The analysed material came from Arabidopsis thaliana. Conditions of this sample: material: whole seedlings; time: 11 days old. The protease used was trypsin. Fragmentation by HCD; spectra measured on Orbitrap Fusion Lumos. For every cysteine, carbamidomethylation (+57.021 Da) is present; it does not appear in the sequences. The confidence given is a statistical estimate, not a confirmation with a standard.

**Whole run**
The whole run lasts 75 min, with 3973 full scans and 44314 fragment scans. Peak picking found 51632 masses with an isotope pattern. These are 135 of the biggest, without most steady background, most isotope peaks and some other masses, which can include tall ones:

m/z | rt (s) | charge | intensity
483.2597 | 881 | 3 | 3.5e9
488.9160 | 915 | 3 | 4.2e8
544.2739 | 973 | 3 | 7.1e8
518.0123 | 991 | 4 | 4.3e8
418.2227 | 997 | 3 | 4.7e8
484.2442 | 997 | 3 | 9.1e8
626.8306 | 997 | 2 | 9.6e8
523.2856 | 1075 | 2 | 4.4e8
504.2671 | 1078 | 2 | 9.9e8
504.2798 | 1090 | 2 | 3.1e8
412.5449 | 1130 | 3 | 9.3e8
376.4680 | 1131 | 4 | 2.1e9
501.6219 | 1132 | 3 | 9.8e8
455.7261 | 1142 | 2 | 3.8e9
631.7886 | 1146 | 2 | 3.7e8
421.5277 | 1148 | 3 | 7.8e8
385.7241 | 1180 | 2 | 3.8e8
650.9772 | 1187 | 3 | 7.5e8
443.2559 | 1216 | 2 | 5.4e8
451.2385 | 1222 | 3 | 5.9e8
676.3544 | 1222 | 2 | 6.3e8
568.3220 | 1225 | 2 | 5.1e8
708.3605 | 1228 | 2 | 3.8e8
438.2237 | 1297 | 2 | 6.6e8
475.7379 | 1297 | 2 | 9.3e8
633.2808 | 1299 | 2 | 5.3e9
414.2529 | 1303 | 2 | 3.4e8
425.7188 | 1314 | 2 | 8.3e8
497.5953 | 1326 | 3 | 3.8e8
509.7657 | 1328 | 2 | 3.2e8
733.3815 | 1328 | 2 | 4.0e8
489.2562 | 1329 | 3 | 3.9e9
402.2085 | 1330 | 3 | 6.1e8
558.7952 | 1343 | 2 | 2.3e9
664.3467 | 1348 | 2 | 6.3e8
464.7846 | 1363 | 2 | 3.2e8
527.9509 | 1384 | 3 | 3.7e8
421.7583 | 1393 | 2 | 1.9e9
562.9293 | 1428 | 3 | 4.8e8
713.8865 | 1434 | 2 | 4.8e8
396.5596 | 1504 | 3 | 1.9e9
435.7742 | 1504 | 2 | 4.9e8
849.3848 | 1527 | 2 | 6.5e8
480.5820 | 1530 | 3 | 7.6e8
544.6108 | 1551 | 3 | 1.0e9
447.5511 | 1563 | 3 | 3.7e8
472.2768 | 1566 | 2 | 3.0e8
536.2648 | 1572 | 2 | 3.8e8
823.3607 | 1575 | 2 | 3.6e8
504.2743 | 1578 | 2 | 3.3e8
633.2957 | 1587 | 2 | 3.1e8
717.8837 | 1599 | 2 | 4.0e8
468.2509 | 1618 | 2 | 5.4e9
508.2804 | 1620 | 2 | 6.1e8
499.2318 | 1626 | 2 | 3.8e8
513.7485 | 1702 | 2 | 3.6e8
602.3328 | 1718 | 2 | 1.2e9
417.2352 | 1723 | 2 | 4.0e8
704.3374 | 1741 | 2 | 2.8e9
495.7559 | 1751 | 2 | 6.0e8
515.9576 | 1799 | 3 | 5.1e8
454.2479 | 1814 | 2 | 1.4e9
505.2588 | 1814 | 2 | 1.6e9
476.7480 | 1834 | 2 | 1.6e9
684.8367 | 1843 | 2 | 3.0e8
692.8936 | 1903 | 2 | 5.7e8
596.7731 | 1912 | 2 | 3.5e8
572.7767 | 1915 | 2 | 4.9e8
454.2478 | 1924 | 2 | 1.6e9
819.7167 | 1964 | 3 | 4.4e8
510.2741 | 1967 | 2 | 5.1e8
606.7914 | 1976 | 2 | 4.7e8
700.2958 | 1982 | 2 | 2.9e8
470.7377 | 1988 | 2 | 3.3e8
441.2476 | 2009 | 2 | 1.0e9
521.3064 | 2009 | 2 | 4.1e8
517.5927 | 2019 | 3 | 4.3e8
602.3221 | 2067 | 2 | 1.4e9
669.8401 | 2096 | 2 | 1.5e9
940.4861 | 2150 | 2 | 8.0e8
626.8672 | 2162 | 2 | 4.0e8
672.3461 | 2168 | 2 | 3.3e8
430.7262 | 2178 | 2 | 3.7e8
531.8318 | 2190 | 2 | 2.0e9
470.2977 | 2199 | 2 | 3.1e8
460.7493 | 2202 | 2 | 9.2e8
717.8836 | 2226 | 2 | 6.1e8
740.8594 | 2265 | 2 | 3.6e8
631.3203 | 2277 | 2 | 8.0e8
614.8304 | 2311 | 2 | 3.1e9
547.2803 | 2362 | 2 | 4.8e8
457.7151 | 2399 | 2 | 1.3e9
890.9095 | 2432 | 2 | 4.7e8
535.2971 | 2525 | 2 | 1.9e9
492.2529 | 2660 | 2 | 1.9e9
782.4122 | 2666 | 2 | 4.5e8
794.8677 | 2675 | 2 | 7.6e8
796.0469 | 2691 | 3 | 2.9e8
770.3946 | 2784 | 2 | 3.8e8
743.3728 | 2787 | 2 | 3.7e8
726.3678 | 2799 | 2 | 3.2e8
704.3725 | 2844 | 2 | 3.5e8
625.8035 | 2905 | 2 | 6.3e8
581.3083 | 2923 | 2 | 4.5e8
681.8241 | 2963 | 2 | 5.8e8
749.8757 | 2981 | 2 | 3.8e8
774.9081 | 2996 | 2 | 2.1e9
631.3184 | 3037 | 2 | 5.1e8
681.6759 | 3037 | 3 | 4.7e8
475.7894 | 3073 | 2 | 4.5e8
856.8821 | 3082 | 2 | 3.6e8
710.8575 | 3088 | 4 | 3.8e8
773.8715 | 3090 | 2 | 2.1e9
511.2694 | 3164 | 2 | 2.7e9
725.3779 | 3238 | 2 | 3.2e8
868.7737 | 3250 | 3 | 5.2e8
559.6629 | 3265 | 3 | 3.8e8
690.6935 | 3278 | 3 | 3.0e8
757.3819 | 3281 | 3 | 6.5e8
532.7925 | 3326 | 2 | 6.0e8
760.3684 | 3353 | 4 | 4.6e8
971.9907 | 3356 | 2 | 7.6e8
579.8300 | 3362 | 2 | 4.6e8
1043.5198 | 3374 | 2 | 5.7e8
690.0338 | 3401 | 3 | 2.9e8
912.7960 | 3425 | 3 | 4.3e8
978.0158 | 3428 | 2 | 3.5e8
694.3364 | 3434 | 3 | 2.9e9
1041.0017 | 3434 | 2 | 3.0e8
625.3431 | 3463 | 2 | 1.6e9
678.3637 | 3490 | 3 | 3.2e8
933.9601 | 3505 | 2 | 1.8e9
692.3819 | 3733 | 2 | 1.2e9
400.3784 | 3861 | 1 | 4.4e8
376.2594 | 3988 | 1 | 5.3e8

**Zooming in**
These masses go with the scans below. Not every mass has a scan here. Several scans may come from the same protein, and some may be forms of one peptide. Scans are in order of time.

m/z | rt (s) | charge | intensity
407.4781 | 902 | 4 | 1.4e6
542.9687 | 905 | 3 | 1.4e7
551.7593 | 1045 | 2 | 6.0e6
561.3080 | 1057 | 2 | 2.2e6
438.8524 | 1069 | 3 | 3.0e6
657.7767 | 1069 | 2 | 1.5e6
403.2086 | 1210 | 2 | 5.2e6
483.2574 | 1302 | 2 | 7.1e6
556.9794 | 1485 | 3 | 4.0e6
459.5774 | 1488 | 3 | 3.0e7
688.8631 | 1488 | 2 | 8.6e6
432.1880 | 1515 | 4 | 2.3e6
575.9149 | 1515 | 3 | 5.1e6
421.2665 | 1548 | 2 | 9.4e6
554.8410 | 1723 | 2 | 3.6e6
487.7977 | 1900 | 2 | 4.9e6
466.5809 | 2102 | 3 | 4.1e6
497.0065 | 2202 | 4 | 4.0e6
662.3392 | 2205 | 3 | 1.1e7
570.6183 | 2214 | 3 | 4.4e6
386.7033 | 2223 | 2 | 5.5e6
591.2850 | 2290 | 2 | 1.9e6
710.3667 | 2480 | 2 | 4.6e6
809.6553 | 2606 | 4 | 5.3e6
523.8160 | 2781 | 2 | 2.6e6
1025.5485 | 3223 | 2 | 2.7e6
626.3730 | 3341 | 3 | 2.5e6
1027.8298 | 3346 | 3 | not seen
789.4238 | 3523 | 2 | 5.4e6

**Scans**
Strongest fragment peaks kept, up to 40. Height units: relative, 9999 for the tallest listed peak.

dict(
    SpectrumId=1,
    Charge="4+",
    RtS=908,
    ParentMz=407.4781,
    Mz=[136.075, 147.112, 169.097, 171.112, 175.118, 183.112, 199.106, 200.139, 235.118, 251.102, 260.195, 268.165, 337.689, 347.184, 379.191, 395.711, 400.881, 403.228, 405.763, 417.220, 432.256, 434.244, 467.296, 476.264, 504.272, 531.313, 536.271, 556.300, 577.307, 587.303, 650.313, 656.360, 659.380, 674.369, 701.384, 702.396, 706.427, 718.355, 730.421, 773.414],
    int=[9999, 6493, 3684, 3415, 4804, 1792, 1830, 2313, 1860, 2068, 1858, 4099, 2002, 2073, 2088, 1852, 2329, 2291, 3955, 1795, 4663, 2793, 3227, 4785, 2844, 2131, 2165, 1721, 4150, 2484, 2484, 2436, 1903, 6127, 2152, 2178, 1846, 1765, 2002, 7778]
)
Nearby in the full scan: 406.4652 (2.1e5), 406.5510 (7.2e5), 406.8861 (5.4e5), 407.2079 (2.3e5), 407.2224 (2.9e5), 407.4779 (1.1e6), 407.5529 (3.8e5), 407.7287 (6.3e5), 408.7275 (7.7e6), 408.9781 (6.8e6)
What each peak is:
147.112,y1
183.112,b2-NH3
200.139,b2
260.195,y2
268.165,internal-PAV
337.689,y6++
467.296,b5
656.360,y6-H2O
674.369,y6
ID: KAPAVKPTCPTDTLK
Probability correct: 0.90
Other candidates: none found

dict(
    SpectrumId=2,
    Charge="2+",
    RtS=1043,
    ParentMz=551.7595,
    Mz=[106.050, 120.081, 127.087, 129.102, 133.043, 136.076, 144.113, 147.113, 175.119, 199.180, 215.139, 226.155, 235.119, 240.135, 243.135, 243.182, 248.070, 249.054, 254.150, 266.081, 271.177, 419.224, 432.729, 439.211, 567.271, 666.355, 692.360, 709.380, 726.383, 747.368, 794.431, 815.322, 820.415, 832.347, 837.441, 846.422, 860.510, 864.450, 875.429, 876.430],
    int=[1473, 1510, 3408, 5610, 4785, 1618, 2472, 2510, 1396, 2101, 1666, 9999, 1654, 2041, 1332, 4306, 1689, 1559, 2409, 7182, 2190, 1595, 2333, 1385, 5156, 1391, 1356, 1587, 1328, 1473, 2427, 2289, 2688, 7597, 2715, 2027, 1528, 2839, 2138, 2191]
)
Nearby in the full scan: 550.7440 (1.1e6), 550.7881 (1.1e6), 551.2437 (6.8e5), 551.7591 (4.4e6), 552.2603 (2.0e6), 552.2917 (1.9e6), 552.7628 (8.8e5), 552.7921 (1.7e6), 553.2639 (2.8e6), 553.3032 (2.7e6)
What each peak is:
106.050,y1
120.081,immonium F
133.043,immonium C(cam)
144.113,a1
243.182,a2
248.070,y2-H2O
254.150,b2-NH3
266.081,y2
271.177,b2
419.224,b7++
439.211,internal-PHGF
567.271,internal-PHGFQ
692.360,b6-NH3
709.380,b6
815.322,y7-NH3
820.415,b7-NH3
832.347,y7
837.441,b7
ID: K[Carbamyl]VPHGFQCS
Probability correct: 0.35
Other candidates: [Carbamyl]-KVPHGFQCS, 0.10
Positional isomers that this scan does not fully resolve.

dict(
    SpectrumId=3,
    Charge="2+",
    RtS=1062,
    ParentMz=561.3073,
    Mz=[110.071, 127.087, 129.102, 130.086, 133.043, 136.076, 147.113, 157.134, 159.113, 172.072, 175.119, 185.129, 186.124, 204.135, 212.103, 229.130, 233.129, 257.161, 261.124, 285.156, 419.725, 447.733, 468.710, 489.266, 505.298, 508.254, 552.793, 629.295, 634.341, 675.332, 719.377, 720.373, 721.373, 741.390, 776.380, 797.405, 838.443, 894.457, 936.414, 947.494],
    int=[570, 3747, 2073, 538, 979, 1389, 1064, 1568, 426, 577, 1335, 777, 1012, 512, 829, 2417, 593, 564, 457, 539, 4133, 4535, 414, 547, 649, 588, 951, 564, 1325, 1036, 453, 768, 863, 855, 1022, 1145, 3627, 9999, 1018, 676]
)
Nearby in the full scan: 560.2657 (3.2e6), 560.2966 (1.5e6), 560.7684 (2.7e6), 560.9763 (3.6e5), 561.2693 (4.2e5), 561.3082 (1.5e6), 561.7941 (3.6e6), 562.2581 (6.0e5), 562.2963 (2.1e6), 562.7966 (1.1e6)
What each peak is:
175.119,y1
508.254,y4
552.793,parent-NH3++
947.494,b9
ID: RLVASSFADR
Probability correct: 0.60
Other candidates: none found

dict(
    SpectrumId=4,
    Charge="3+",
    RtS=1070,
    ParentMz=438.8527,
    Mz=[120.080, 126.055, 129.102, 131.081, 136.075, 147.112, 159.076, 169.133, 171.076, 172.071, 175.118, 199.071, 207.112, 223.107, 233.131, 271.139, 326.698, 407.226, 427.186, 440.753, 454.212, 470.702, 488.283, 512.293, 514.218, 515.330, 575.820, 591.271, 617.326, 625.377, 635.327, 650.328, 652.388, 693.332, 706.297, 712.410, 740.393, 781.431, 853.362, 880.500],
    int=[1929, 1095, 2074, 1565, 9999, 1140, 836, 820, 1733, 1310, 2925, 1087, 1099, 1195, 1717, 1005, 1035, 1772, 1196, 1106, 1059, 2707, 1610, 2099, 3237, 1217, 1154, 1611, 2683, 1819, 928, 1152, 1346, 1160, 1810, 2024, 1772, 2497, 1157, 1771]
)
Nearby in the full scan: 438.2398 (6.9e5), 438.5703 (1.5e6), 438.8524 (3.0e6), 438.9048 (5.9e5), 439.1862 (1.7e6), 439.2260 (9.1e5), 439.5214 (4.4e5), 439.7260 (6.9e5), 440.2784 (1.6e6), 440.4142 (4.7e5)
What each peak is:
120.080,immonium F
129.102,y1-H2O
147.112,y1
199.071,b2-H2O
427.186,y6++
454.212,y3
470.702,y7++
514.218,y8++
591.271,y4
706.297,y5
853.362,y6
ID: ESASSFDHCFK
Probability correct: 0.99
Other candidates: none found

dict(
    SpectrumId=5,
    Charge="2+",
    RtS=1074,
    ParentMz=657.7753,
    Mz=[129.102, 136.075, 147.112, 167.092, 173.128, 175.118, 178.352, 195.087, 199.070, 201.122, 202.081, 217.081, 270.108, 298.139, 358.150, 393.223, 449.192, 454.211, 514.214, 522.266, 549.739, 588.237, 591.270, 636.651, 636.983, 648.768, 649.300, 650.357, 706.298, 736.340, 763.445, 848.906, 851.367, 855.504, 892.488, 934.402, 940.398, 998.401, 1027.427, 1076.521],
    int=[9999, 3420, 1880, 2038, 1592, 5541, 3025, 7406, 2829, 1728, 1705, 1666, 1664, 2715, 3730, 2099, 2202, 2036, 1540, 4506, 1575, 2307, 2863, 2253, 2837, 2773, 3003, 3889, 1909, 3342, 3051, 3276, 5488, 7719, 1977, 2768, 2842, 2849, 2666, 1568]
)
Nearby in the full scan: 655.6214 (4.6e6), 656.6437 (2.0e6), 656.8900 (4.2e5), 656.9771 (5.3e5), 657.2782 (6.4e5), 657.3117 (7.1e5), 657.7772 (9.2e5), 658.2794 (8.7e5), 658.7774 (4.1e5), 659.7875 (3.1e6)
Same neutral mass as scan 4, at another charge and at about the same time. The peaks in common include that scan's y1, y3, y4, y5 and y8++.
What each peak is:
129.102,y1-H2O
147.112,y1
199.070,b2-H2O
217.081,b2
270.108,b3-H2O
454.211,y3
514.214,y8++
549.739,y9++
591.270,y4
648.768,parent-H2O++
706.298,y5
940.398,y7
1027.427,y8
ID: ESASSFDHCFK
Probability correct: 0.99
Other candidates: none found

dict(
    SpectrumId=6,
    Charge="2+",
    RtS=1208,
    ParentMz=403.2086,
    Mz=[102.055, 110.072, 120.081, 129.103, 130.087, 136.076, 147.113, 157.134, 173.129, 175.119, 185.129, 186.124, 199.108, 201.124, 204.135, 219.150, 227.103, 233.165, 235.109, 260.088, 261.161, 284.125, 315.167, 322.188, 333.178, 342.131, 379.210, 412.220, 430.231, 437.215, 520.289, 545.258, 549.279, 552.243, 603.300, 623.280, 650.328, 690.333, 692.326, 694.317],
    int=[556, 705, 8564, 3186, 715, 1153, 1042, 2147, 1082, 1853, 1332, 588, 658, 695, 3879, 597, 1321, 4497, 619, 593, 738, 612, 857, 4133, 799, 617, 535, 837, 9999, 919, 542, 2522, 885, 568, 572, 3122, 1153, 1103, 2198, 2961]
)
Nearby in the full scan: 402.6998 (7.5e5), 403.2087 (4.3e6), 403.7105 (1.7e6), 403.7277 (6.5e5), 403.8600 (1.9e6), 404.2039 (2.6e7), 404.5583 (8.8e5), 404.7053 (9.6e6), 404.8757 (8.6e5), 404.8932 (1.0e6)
What each peak is:
102.055,immonium E
120.081,immonium F
129.103,y1-H2O
130.087,y1-NH3
147.113,y1
186.124,y2-H2O
199.108,internal-PE-CO
204.135,y2
227.103,internal-PE
233.165,a2
261.161,b2
284.125,internal-PEG
315.167,y3-H2O
333.178,y3
342.131,internal-DPE
412.220,y4-H2O
430.231,y4
545.258,y5
692.326,y6
ID: LFDPEGK
Probability correct: 0.99
Other candidates: none found

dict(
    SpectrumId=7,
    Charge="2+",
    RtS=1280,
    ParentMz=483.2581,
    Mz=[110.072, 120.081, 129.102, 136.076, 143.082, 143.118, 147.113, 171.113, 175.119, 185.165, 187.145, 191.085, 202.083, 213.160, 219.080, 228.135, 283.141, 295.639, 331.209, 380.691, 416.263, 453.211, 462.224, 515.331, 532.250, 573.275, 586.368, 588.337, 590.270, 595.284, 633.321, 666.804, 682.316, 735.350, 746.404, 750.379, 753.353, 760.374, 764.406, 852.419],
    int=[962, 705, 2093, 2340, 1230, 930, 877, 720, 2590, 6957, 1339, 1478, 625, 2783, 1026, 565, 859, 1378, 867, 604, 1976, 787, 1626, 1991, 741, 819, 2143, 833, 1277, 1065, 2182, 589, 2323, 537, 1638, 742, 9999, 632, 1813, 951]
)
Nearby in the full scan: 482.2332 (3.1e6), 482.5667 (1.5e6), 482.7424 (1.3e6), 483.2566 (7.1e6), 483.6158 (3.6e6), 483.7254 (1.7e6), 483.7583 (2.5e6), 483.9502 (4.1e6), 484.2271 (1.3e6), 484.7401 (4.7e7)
What each peak is:
120.081,immonium F
143.118,internal-VA-CO
171.113,internal-VA
175.119,y1
185.165,a2
213.160,b2
595.284,y5
682.316,y6
735.350,y7-H2O
753.353,y7
852.419,y8
ID: LVASSFADR
Probability correct: 0.99
Other candidates: none found
Looks chimeric with: KAPGGAPANVAVGIAR, charge 3, m/z 483.62; its peaks: y4 416.263, y5 515.331, y6 586.368, b9 764.406

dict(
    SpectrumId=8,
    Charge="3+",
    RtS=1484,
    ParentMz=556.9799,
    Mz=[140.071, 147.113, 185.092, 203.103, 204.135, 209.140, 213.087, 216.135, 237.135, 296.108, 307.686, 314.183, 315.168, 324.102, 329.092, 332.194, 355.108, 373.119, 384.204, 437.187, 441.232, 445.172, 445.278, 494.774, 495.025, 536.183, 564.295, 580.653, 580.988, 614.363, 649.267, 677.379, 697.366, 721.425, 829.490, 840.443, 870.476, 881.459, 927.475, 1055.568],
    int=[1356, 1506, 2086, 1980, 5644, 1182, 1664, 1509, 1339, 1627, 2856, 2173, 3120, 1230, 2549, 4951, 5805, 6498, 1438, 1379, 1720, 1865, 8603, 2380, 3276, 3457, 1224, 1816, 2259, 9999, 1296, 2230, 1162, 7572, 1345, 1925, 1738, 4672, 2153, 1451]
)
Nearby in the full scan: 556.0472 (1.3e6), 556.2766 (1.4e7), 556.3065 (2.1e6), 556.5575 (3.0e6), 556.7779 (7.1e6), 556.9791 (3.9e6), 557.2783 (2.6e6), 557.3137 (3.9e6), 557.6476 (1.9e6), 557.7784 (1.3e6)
What each peak is:
237.135,b2-NH3
307.686,y5++
384.204,b3-NH3
564.295,b4
614.363,y5
677.379,b5
829.490,y7
840.443,b6
927.475,b7
1055.568,b8
ID: RPFYLYSKPQITR
Probability correct: 0.90
Other candidates: none found
Looks chimeric with: ETCYLLQGK, charge 2, m/z 556.28; its peaks: y1 147.113, y2 204.135, y3 332.194, y4 445.278, y6 721.425, y7 881.459

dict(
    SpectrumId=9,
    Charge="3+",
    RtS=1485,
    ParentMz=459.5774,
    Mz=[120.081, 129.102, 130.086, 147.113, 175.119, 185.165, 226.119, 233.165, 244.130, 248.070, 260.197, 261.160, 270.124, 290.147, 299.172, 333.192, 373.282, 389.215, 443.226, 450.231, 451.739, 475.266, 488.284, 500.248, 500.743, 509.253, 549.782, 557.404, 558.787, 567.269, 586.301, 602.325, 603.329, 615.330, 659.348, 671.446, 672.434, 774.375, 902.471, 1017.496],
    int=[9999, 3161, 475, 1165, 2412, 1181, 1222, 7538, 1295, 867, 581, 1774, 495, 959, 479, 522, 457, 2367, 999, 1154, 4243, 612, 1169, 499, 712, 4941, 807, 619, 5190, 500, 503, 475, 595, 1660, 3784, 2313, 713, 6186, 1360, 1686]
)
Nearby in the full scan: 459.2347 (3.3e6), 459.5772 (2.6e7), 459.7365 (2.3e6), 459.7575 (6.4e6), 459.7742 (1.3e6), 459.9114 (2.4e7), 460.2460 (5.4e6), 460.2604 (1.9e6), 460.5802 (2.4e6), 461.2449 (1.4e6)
What each peak is:
120.081,immonium F
175.119,y1
233.165,a2
244.130,internal-DK
261.160,b2
290.147,y2
389.215,y3
443.226,y8-NH3++
451.739,y8++
488.284,y4
500.248,y9-H2O++
500.743,y9-NH3++
509.253,y9++
549.782,y10-H2O++
558.787,y10++
602.325,y5
615.330,y11++
659.348,y6
774.375,y7
902.471,y8
1017.496,y9
ID: FLVDKDGNVVDR
Probability correct: 0.99
Other candidates: none found

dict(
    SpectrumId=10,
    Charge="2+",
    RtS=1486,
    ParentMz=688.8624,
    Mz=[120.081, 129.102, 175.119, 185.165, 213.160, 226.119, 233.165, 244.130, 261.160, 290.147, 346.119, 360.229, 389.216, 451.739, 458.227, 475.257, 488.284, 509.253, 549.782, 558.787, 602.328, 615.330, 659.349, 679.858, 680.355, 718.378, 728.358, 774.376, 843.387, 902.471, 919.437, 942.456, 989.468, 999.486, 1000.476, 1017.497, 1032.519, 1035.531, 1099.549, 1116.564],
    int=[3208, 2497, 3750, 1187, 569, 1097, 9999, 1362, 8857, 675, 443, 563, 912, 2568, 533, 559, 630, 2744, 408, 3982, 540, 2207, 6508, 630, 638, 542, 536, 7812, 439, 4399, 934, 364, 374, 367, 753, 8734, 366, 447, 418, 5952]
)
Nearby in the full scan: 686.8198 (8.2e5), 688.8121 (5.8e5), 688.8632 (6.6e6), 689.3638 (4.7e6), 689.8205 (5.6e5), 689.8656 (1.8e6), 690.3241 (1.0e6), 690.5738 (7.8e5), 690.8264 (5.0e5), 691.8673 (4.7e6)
Same neutral mass as scan 9, in a different charge state and at about the same time. The peaks in common include scan 9's y6, y7, y8, y8++, y9, y9++, y10++ and y11++.
What each peak is:
120.081,immonium F
175.119,y1
185.165,internal-LV-CO
213.160,internal-LV
233.165,a2
244.130,internal-DK
261.160,b2
290.147,y2
360.229,b3
389.216,y3
451.739,y8++
458.227,internal-VDKD
475.257,b4
488.284,y4
509.253,y9++
549.782,y10-H2O++
558.787,y10++
602.328,y5
615.330,y11++
659.349,y6
679.858,parent-H2O++
680.355,parent-NH3++
718.378,b6
774.376,y7
902.471,y8
999.486,y9-H2O
1000.476,y9-NH3
1017.497,y9
1099.549,y10-NH3
1116.564,y10
ID: FLVDKDGNVVDR
Probability correct: 0.99
Other candidates: none found

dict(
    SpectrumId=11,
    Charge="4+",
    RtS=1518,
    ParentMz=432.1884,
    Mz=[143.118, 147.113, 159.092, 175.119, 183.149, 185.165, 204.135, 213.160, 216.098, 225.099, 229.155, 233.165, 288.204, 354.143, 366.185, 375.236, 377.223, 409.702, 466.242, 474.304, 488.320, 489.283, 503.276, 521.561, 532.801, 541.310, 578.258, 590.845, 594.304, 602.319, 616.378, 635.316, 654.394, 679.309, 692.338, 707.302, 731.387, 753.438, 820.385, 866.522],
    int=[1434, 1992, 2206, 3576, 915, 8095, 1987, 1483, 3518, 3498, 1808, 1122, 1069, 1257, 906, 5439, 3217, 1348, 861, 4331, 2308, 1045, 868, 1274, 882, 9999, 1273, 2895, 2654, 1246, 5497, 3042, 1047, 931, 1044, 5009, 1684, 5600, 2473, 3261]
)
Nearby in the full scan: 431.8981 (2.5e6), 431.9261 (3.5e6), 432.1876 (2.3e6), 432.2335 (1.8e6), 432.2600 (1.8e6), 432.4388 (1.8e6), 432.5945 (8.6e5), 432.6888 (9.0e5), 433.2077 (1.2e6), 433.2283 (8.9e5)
What each peak is:
147.113,y1
159.092,immonium W
366.185,y6++
409.702,y7++
521.561,y13+++
594.304,y5
ID: YSHEFEDSHGFGWK
Probability correct: 0.90
Other candidates: none found
Looks chimeric with: YREEELVSLR, charge 3, m/z 431.90; its peaks: y1 175.119, y2 288.204, y3 375.236, y4 474.304, b4 578.258, b5 707.302, b6 820.385

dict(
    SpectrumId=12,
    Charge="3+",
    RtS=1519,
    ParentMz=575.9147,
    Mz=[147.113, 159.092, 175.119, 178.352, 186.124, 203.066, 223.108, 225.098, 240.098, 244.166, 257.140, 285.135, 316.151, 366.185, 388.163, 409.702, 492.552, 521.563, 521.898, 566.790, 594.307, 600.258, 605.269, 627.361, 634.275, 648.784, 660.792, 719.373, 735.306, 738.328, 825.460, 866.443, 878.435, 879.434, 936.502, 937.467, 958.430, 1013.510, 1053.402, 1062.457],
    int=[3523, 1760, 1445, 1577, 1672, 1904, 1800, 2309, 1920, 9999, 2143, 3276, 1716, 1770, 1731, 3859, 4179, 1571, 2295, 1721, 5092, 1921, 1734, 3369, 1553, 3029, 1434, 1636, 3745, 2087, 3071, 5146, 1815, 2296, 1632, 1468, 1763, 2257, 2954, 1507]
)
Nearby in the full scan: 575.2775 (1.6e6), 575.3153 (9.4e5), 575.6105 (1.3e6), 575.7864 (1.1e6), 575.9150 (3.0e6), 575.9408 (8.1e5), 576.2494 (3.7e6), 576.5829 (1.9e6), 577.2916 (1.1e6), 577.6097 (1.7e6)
Same neutral mass as scan 11, at another charge and at about the same time. Shared peaks include scan 11's y1, y5, y6++, y7++ and y13+++.
What each peak is:
147.113,y1
159.092,immonium W
223.108,a2
366.185,y6++
388.163,b3
409.702,y7++
492.552,y12+++
521.563,y13+++
521.898,y13+++ M+1
594.307,y5
605.269,y10++
660.792,y11-H2O++
738.328,y12++
1062.457,y9
ID: YSHEFEDSHGFGWK
Probability correct: 0.99
Other candidates: none found

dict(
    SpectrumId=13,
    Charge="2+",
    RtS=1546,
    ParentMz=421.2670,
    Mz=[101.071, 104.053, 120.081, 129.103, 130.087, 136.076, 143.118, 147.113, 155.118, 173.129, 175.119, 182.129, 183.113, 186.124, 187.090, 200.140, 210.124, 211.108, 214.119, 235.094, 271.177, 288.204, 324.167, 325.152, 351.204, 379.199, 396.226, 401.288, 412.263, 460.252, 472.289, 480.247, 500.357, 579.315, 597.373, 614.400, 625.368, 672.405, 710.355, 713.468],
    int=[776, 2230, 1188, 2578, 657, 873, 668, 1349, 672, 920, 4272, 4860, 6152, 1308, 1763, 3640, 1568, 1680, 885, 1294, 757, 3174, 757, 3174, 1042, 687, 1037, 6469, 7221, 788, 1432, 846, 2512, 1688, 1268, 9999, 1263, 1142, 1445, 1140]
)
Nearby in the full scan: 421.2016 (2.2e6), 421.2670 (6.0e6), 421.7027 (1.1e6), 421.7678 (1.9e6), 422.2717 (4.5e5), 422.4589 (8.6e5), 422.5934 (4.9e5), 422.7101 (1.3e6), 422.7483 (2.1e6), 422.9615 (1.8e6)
What each peak is:
101.071,a1
175.119,y1
186.124,internal-VN-CO
200.140,a2
210.124,b2-H2O
211.108,b2-NH3
214.119,internal-VN
271.177,y2-NH3
288.204,y2
324.167,b3-H2O
325.152,b3-NH3
401.288,y3
412.263,parent-H2O++
500.357,y4
597.373,y5-NH3
614.400,y5
713.468,y6
ID: QVNVLLR
Probability correct: 0.99
Other candidates: none found
Looks chimeric with: MMVEGFK, charge 2, m/z 421.20; its peaks: y1 147.113, y3 351.204, y4 480.247, y5 579.315, y6 710.355

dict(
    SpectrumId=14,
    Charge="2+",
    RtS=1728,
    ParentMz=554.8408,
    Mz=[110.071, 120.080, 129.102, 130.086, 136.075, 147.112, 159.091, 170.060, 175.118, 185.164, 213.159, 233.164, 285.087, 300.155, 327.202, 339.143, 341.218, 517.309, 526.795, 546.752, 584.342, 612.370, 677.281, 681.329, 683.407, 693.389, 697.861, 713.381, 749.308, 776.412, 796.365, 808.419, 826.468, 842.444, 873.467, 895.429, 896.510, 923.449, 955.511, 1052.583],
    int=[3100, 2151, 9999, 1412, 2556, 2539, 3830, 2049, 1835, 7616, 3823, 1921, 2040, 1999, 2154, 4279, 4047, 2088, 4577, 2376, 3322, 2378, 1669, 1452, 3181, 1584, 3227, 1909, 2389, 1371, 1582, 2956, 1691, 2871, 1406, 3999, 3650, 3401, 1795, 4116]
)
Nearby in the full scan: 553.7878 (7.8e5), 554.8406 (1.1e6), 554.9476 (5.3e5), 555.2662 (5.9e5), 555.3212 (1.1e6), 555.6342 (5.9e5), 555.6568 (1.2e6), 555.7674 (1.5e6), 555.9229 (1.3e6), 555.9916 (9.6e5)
What each peak is:
129.102,y1-H2O
130.086,y1-NH3
147.112,y1
185.164,a2
213.159,b2
327.202,b3
341.218,y3
584.342,y6
683.407,y7
896.510,y9
ID: LVNVVVGSPPK
Probability correct: 0.99
Other candidates: none found

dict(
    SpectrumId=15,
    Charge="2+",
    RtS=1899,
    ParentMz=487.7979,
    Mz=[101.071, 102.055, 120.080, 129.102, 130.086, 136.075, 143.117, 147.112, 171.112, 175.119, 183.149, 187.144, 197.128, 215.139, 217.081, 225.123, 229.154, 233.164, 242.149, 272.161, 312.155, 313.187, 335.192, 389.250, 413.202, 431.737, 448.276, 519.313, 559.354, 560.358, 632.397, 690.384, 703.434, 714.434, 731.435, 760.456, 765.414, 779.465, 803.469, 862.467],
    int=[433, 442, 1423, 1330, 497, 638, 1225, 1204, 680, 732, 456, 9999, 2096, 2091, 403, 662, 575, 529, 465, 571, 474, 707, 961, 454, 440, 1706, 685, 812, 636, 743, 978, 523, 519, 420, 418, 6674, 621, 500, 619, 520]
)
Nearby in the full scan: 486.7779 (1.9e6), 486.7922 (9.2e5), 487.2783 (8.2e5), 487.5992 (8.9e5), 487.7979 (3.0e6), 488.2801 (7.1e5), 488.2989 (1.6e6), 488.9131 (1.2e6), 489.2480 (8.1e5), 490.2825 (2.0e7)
What each peak is:
129.102,y1-H2O
130.086,y1-NH3
143.117,internal-LG-CO
147.112,y1
171.112,internal-LG
187.144,a2
197.128,b2-H2O
215.139,b2
242.149,internal-LGA
272.161,b3
313.187,internal-GALA
335.192,y3
448.276,y4
519.313,y5
632.397,y6
703.434,y7
760.456,y8
ID: TLGALALTSK
Probability correct: 0.99
Other candidates: none found

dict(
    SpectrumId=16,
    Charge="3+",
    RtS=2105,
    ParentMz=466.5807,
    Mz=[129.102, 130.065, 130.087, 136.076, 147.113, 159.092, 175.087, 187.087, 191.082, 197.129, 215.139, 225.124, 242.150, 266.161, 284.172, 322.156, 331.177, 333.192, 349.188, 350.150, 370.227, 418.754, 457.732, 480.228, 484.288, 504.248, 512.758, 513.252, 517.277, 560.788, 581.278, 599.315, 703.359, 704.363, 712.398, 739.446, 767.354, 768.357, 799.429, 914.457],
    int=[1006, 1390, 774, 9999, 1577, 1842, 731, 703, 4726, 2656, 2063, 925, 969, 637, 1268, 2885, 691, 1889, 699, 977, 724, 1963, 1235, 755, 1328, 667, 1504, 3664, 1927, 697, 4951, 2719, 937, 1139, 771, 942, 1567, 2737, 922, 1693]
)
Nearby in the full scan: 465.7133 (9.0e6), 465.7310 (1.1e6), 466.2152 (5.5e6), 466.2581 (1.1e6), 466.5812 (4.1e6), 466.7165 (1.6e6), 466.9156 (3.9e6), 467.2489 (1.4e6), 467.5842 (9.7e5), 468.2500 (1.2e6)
What each peak is:
129.102,y1-H2O
130.087,y1-NH3
147.113,y1
215.139,a2
225.124,b2-H2O
266.161,y2-H2O
284.172,y2
457.732,y8++
484.288,y4
512.758,y9-H2O++
513.252,y9-NH3++
712.398,y6
799.429,b7
914.457,b8
ID: ELLQDSLDSLHK
Probability correct: 0.99
Other candidates: none found

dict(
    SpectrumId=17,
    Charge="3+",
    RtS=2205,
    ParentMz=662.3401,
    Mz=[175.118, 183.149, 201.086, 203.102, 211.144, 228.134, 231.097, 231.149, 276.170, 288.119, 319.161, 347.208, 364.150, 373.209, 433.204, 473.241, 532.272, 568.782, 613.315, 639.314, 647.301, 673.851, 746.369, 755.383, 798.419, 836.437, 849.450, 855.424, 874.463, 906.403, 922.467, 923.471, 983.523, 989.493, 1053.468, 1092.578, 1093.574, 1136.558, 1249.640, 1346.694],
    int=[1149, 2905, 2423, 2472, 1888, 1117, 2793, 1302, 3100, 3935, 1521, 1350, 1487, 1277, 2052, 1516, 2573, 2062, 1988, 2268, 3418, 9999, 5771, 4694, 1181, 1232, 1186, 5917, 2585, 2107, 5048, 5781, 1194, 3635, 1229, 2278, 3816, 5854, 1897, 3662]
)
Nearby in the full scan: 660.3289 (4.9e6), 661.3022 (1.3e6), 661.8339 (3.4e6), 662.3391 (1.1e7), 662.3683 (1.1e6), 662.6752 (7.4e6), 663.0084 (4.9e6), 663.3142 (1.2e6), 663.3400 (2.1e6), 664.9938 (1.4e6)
What each peak is:
183.149,internal-PI-CO
201.086,internal-AE
211.144,internal-PI
276.170,b2
319.161,y3
347.208,b3
364.150,internal-AEY
433.204,y4
473.241,internal-PIFD
532.272,y5
568.782,y10++
613.315,y16+++
639.314,b5
647.301,y6
673.851,y12++
746.369,y7
755.383,y13++
849.450,b7
855.424,y15++
874.463,y8
989.493,y9
1136.558,y10
1249.640,y11
1346.694,y12
ID: FKAEYPIFDKVDVNGDK
Probability correct: 0.99
Other candidates: none found

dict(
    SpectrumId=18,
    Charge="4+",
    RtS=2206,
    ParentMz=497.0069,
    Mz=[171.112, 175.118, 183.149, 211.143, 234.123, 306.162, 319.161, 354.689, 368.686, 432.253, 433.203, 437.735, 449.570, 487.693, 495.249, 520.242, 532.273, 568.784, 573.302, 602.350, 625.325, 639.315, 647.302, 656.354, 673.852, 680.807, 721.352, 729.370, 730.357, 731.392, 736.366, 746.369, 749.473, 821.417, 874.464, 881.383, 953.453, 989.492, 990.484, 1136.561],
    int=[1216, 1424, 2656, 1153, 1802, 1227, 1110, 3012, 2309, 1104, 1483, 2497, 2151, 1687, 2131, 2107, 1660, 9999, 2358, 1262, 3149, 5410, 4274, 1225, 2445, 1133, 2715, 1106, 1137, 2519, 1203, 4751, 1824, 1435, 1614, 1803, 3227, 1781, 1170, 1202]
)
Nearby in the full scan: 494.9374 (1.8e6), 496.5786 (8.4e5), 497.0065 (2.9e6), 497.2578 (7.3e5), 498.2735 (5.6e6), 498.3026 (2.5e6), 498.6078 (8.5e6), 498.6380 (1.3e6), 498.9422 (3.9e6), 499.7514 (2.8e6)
The same neutral mass as scan 17, at another charge and at about the same time. The peaks in common include scan 17's y5, y6, y7, y8, y9, y10, y10++ and y12++.
What each peak is:
183.149,internal-PI-CO
211.143,internal-PI
319.161,y3
368.686,b6++
433.203,y4
437.735,y8++
449.570,y12+++
495.249,y9++
532.273,y5
568.784,y10++
625.325,y11++
639.315,b5
647.302,y6
673.852,y12++
736.366,b6
746.369,y7
874.464,y8
989.492,y9
1136.561,y10
ID: FKAEYPIFDKVDVNGDK
Probability correct: 0.99
Other candidates: none found

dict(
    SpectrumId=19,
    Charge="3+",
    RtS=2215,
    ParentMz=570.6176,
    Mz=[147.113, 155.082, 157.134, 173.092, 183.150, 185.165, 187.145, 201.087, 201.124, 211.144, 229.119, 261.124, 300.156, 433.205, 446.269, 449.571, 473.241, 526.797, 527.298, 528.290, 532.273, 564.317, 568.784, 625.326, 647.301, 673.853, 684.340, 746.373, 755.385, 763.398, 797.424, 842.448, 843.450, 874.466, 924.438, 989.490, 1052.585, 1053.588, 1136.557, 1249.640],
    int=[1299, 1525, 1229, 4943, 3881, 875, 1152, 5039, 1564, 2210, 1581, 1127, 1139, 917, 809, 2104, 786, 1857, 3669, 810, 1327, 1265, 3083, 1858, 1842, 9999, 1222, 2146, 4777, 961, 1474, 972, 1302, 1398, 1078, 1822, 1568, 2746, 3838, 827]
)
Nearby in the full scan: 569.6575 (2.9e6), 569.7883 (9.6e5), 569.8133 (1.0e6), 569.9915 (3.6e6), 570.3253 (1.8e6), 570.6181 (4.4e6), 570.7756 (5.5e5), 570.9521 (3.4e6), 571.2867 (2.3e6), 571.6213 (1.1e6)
Compared with scan 17, this peptide measures about 275.17 Da lighter. The peaks in common include that scan's y7, y8, y9, y10, y10++, y11, y12++ and y13++.
What each peak is:
147.113,y1
173.092,a2
183.150,internal-PI-CO
201.087,b2
211.144,internal-PI
261.124,internal-YP
433.205,y4
449.571,y12+++
473.241,internal-PIFD
532.273,y5
568.784,y10++
625.326,y11++
647.301,y6
673.853,y12++
746.373,y7
755.385,y13++
874.466,y8
989.490,y9
1136.557,y10
1249.640,y11
ID: AEYPIFDKVDVNGDK
Probability correct: 0.99
Other candidates: none found

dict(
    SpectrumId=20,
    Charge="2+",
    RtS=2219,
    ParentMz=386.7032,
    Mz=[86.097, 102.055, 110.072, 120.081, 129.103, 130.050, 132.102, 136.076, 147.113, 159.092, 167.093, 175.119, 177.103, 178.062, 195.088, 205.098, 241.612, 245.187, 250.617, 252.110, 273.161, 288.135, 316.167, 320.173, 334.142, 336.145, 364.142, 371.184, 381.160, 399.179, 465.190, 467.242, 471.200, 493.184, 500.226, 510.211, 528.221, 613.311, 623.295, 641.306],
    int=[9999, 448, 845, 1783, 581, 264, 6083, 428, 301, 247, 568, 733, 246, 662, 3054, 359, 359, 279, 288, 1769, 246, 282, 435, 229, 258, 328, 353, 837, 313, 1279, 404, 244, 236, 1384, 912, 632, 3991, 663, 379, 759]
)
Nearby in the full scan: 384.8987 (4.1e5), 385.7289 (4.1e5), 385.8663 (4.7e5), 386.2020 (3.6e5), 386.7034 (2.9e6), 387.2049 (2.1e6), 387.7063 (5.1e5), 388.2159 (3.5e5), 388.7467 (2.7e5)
What each peak is:
86.097,immonium L/I
102.055,immonium E
110.072,immonium H
120.081,immonium F
132.102,y1
167.093,a2
177.103,internal-GF-CO
195.088,b2
205.098,internal-GF
245.187,y2
252.110,b3
334.142,internal-GFE
371.184,a4
399.179,b4
471.200,internal-HGFE
500.226,a5
510.211,b5-H2O
528.221,b5
613.311,a6
623.295,b6-H2O
641.306,b6
ID: GHGFEIL
Probability correct: 0.95
Other candidates: none found

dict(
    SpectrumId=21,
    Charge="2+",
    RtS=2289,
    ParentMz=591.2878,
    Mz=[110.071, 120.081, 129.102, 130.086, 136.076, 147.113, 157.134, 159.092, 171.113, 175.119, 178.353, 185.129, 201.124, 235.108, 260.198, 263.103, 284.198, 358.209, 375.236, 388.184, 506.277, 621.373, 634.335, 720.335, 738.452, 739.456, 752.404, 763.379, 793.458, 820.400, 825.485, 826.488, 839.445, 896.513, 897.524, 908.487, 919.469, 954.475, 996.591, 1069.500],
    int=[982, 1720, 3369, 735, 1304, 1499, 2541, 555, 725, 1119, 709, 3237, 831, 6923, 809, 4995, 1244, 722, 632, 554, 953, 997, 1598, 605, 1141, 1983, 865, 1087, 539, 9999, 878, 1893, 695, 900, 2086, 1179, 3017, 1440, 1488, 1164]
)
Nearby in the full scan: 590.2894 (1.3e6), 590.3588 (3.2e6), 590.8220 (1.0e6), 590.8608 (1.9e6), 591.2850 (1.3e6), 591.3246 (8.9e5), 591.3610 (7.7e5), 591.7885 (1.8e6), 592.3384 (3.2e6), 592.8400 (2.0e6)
What each peak is:
120.081,immonium F
175.119,y1
201.124,internal-SL
235.108,a2
263.103,b2
358.209,y3-NH3
375.236,y3
506.277,y4
634.335,y5
763.379,y6
820.400,y7
919.469,y8
ID: DFVGEQMSLR
Probability correct: 0.99
Other candidates: none found

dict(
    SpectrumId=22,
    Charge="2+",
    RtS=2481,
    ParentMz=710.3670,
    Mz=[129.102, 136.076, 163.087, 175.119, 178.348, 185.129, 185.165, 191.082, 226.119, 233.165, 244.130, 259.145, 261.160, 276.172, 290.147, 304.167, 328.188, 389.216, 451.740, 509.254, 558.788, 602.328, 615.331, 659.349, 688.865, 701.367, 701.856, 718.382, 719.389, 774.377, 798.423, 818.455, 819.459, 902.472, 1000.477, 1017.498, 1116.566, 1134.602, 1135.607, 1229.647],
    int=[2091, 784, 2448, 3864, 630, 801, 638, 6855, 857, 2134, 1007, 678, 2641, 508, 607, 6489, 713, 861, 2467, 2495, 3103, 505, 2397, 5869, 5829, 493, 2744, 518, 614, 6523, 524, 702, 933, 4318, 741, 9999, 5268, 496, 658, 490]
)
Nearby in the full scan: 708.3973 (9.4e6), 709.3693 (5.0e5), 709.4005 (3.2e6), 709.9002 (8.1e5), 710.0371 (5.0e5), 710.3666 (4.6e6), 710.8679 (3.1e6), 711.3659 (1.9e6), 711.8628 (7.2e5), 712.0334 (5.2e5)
Relative to scan 9, this peptide measures about 43.01 Da heavier. Recurring here: scan 9's y6, y7, y8, y8++, y9, y9++, y10++ and y11++. Moved by the same mass: scan 9's b2 to 304.167.
What each peak is:
163.087,a1
175.119,y1
191.082,b1
244.130,internal-DK
276.172,a2
290.147,y2
304.167,b2
328.188,internal-LVD
389.216,y3
451.740,y8++
509.254,y9++
558.788,y10++
602.328,y5
615.331,y11++
659.349,y6
701.367,parent-H2O++
701.856,parent-NH3++
774.377,y7
902.472,y8
1000.477,y9-NH3
1017.498,y9
1116.566,y10
1229.647,y11
ID: [Carbamyl]-FLVDKDGNVVDR
Probability correct: 0.90
Other candidates: none found

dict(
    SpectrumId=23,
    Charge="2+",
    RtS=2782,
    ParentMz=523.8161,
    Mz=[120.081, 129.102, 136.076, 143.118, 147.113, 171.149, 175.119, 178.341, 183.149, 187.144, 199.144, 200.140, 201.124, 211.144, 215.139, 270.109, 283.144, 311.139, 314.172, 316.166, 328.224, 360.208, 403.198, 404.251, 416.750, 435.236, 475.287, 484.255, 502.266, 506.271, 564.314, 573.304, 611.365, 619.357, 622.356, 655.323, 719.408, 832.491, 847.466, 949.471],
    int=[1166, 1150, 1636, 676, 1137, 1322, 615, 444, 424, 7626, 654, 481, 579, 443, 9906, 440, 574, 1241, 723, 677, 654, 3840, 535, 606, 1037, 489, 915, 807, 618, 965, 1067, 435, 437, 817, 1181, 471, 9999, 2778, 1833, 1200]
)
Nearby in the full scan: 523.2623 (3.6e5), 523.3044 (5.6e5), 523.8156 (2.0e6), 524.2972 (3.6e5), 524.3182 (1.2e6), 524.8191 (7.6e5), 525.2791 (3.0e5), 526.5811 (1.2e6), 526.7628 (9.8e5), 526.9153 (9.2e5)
What each peak is:
120.081,immonium F
129.102,y1-H2O
147.113,y1
183.149,internal-LP-CO
187.144,a2
200.140,y2-H2O
201.124,y2-NH3
211.144,internal-LP
215.139,b2
316.166,internal-PFA
328.224,b3
360.208,y7++
403.198,internal-PFAS
404.251,y4
416.750,y8++
475.287,y5
502.266,internal-PFASV
573.304,internal-PFASVA
622.356,y6
719.408,y7
832.491,y8
ID: TLLPFASVAK
Probability correct: 0.99
Other candidates: none found

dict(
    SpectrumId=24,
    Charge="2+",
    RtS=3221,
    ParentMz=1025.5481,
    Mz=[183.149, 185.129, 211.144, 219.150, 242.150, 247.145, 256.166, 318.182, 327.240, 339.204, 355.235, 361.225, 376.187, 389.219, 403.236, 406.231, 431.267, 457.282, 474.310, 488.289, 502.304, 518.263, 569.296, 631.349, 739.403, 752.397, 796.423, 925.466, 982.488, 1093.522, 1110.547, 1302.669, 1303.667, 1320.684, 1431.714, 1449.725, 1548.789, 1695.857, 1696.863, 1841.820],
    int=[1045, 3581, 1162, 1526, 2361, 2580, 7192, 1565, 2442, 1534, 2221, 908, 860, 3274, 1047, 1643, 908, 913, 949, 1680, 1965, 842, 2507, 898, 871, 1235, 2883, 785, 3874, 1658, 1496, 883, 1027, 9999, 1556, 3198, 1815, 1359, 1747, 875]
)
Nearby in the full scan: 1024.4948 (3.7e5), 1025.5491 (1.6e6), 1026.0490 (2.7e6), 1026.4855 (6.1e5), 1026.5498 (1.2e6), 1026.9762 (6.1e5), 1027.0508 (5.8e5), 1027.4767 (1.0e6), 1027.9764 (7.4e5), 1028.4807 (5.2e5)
What each peak is:
183.149,internal-PI-CO
185.129,b2
211.144,internal-PI
219.150,internal-VF-CO
242.150,internal-IQ
247.145,internal-VF
256.166,b3
318.182,internal-AVF
327.240,a4
339.204,internal-PIQ
355.235,b4
376.187,internal-FVE
389.219,internal-AAVF
406.231,y4
474.310,a5
502.304,b5
569.296,y5
739.403,y7
796.423,y8
925.466,y9
982.488,y10
1093.522,y11-NH3
1110.547,y11
1302.669,y13-H2O
1303.667,y13-NH3
1320.684,y13
1431.714,y14-H2O
1449.725,y14
1548.789,y15
1695.857,y16
1696.863,y16 M+1
ID: IAAVFVEPIQGEGGIYSATK
Probability correct: 0.99
Other candidates: none found

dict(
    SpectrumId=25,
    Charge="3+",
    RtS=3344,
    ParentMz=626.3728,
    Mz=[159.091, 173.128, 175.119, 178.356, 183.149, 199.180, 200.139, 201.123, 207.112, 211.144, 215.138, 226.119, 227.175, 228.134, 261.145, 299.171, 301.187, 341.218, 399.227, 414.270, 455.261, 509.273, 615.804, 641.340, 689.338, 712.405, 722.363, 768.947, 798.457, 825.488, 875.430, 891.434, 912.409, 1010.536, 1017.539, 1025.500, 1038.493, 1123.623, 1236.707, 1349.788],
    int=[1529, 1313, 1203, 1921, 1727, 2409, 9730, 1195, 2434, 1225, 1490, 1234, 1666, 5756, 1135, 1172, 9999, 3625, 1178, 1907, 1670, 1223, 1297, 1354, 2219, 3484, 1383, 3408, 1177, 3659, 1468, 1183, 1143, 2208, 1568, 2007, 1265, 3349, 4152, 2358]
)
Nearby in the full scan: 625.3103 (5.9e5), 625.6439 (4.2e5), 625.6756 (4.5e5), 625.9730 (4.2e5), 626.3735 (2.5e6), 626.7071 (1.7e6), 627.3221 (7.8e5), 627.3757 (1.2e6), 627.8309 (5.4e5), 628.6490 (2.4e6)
What each peak is:
183.149,internal-IP-CO
199.180,internal-IL-CO
200.139,a2
211.144,internal-IP
227.175,internal-IL
228.134,b2
301.187,y3
341.218,b3
414.270,y4
455.261,internal-PFIP
712.405,y14++
768.947,y15++
825.488,y16++
ID: NILIAVGGRPFIPDIPGK
Probability correct: 0.90
Other candidates: none found

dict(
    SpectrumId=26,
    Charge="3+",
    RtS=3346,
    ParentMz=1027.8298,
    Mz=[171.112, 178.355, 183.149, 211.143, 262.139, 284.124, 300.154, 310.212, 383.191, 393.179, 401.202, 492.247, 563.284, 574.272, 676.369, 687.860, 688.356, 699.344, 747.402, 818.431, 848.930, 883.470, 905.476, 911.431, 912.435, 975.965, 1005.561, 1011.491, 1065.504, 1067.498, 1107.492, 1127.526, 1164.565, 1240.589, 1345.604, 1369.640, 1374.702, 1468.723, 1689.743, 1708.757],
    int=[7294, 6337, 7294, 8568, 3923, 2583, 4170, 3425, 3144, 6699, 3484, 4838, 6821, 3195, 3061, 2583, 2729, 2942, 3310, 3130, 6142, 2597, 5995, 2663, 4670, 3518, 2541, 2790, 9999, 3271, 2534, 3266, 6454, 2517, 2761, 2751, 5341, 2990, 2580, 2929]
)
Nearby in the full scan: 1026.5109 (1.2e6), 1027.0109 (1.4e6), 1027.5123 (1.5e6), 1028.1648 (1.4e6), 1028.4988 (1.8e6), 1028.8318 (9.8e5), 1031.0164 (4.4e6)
What each peak is:
171.112,b2
183.149,internal-PL-CO
211.143,internal-PL
262.139,y2
300.154,b3
310.212,internal-PLV
383.191,b4-H2O
393.179,y3
401.202,b4
492.247,y4
563.284,y5
574.272,y11-NH3++
676.369,y6
687.860,y13++
688.356,y13++ M+1
747.402,y7
905.476,y9
1065.504,y10
1164.565,y11
1345.604,b13
1374.702,y13
1689.743,b17-H2O
ID: VAETINYGDHGSTFAGSPLVCSAAIAVMDK
Probability correct: 0.99
Other candidates: none found

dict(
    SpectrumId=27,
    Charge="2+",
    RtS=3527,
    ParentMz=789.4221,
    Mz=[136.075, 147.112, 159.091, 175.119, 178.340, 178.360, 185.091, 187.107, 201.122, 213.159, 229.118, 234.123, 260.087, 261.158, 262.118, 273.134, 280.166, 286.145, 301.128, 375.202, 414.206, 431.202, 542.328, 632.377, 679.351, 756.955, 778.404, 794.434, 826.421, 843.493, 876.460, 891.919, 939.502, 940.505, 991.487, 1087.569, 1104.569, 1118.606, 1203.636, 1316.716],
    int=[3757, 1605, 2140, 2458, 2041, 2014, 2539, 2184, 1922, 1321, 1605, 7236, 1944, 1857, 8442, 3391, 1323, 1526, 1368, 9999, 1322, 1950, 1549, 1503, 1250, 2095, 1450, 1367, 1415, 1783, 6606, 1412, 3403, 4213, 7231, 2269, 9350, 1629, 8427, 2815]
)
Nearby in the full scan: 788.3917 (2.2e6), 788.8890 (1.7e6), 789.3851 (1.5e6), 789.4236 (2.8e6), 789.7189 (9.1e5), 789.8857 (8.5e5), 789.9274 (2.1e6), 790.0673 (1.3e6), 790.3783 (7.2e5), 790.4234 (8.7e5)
What each peak is:
175.119,y1
201.122,internal-ID-CO
213.159,internal-IV
229.118,internal-ID
234.123,a2
260.087,internal-DGS
261.158,internal-FI
262.118,b2
375.202,b3
876.460,y8
991.487,y9
1104.569,y10
1203.636,y11
1316.716,y12
ID: NFIVIDGSMAELIR
Probability correct: 0.90
Other candidates: none found

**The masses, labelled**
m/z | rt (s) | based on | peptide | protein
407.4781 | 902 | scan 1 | KAPAVKPTCPTDTLK | At2g45180 (Q42044)
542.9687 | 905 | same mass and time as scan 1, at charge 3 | KAPAVKPTCPTDTLK | At2g45180 (Q42044)
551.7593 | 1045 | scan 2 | K[Carbamyl]VPHGFQCS (only a guess) | At2g45180 (Q42044), if the peptide is right
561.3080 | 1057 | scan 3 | RLVASSFADR (uncertain) | WIN1, if the peptide is right
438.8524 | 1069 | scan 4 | ESASSFDHCFK | LYSA2
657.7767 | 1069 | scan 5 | ESASSFDHCFK | LYSA2
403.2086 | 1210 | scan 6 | LFDPEGK | WIN1
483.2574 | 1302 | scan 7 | LVASSFADR | WIN1
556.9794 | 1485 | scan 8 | RPFYLYSKPQITR | LYSA2 (or a close relative)
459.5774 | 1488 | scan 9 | FLVDKDGNVVDR | GPX6
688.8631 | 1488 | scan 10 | FLVDKDGNVVDR | GPX6
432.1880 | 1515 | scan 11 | YSHEFEDSHGFGWK | EMB2360
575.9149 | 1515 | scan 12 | YSHEFEDSHGFGWK | EMB2360
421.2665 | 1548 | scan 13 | QVNVLLR | LYSA2 (or a close relative)
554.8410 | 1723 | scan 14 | LVNVVVGSPPK | At2g45180 (Q42044)
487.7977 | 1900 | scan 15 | TLGALALTSK | WIN1
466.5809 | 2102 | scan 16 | ELLQDSLDSLHK | Pectinesterase inhibitor domain-containing protein (A0A384KS64)
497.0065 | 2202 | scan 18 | FKAEYPIFDKVDVNGDK | GPX6
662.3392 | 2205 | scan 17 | FKAEYPIFDKVDVNGDK | GPX6
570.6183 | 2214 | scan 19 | AEYPIFDKVDVNGDK | GPX6
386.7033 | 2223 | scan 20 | GHGFEIL | GPX6
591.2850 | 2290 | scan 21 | DFVGEQMSLR | EMB2360
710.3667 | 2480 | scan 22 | [Carbamyl]-FLVDKDGNVVDR | GPX6
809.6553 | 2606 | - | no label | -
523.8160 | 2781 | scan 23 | TLLPFASVAK | Pectinesterase inhibitor domain-containing protein (A0A384KS64)
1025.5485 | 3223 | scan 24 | IAAVFVEPIQGEGGIYSATK | WIN1
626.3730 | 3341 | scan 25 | NILIAVGGRPFIPDIPGK | EMB2360
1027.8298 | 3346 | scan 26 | VAETINYGDHGSTFAGSPLVCSAAIAVMDK | WIN1
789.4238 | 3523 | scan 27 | NFIVIDGSMAELIR | LYSA2 (or a close relative)

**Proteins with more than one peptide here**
- Scans 1 and 14: 2 peptides of At2g45180 (At2g45180, Q42044). These scans cover residues 44-58 and 68-78 of its 134 residues. Scan 2 may belong here too.
- Scans 4, 5, 8, 13 and 27: 4 peptides of Diaminopimelate decarboxylase 2, chloroplastic (LYSA2, Q94A94). These scans cover residues 63-73, 97-109, 212-218 and 371-384 of its 489 residues. 3 of the peptides could also come from a close relative.
- Scans 6, 7, 15, 24 and 26: 5 peptides of Acetylornithine aminotransferase, chloroplastic/mitochondrial (WIN1, Q9M8M7). These scans cover residues 88-94, 145-153, 200-209, 243-262 and 328-357 of its 457 residues. Scan 3 may belong here too.
- Scans 9, 10, 17, 18, 19, 20 and 22: 4 peptides of Probable phospholipid hydroperoxide glutathione peroxidase 6, mitochondrial (GPX6, O48646). These scans cover residues 124-130, 156-172 and 199-210 of its 232 residues.
- Scans 11, 12, 21 and 25: 3 peptides of Glutathione reductase, chloroplastic (EMB2360, P42770). These scans cover residues 152-165, 227-244 and 305-314 of its 565 residues.
- Scans 16 and 23: 2 peptides of Pectinesterase inhibitor domain-containing protein (At3g62820, A0A384KS64). These scans cover residues 50-59 and 105-116 of its 194 residues.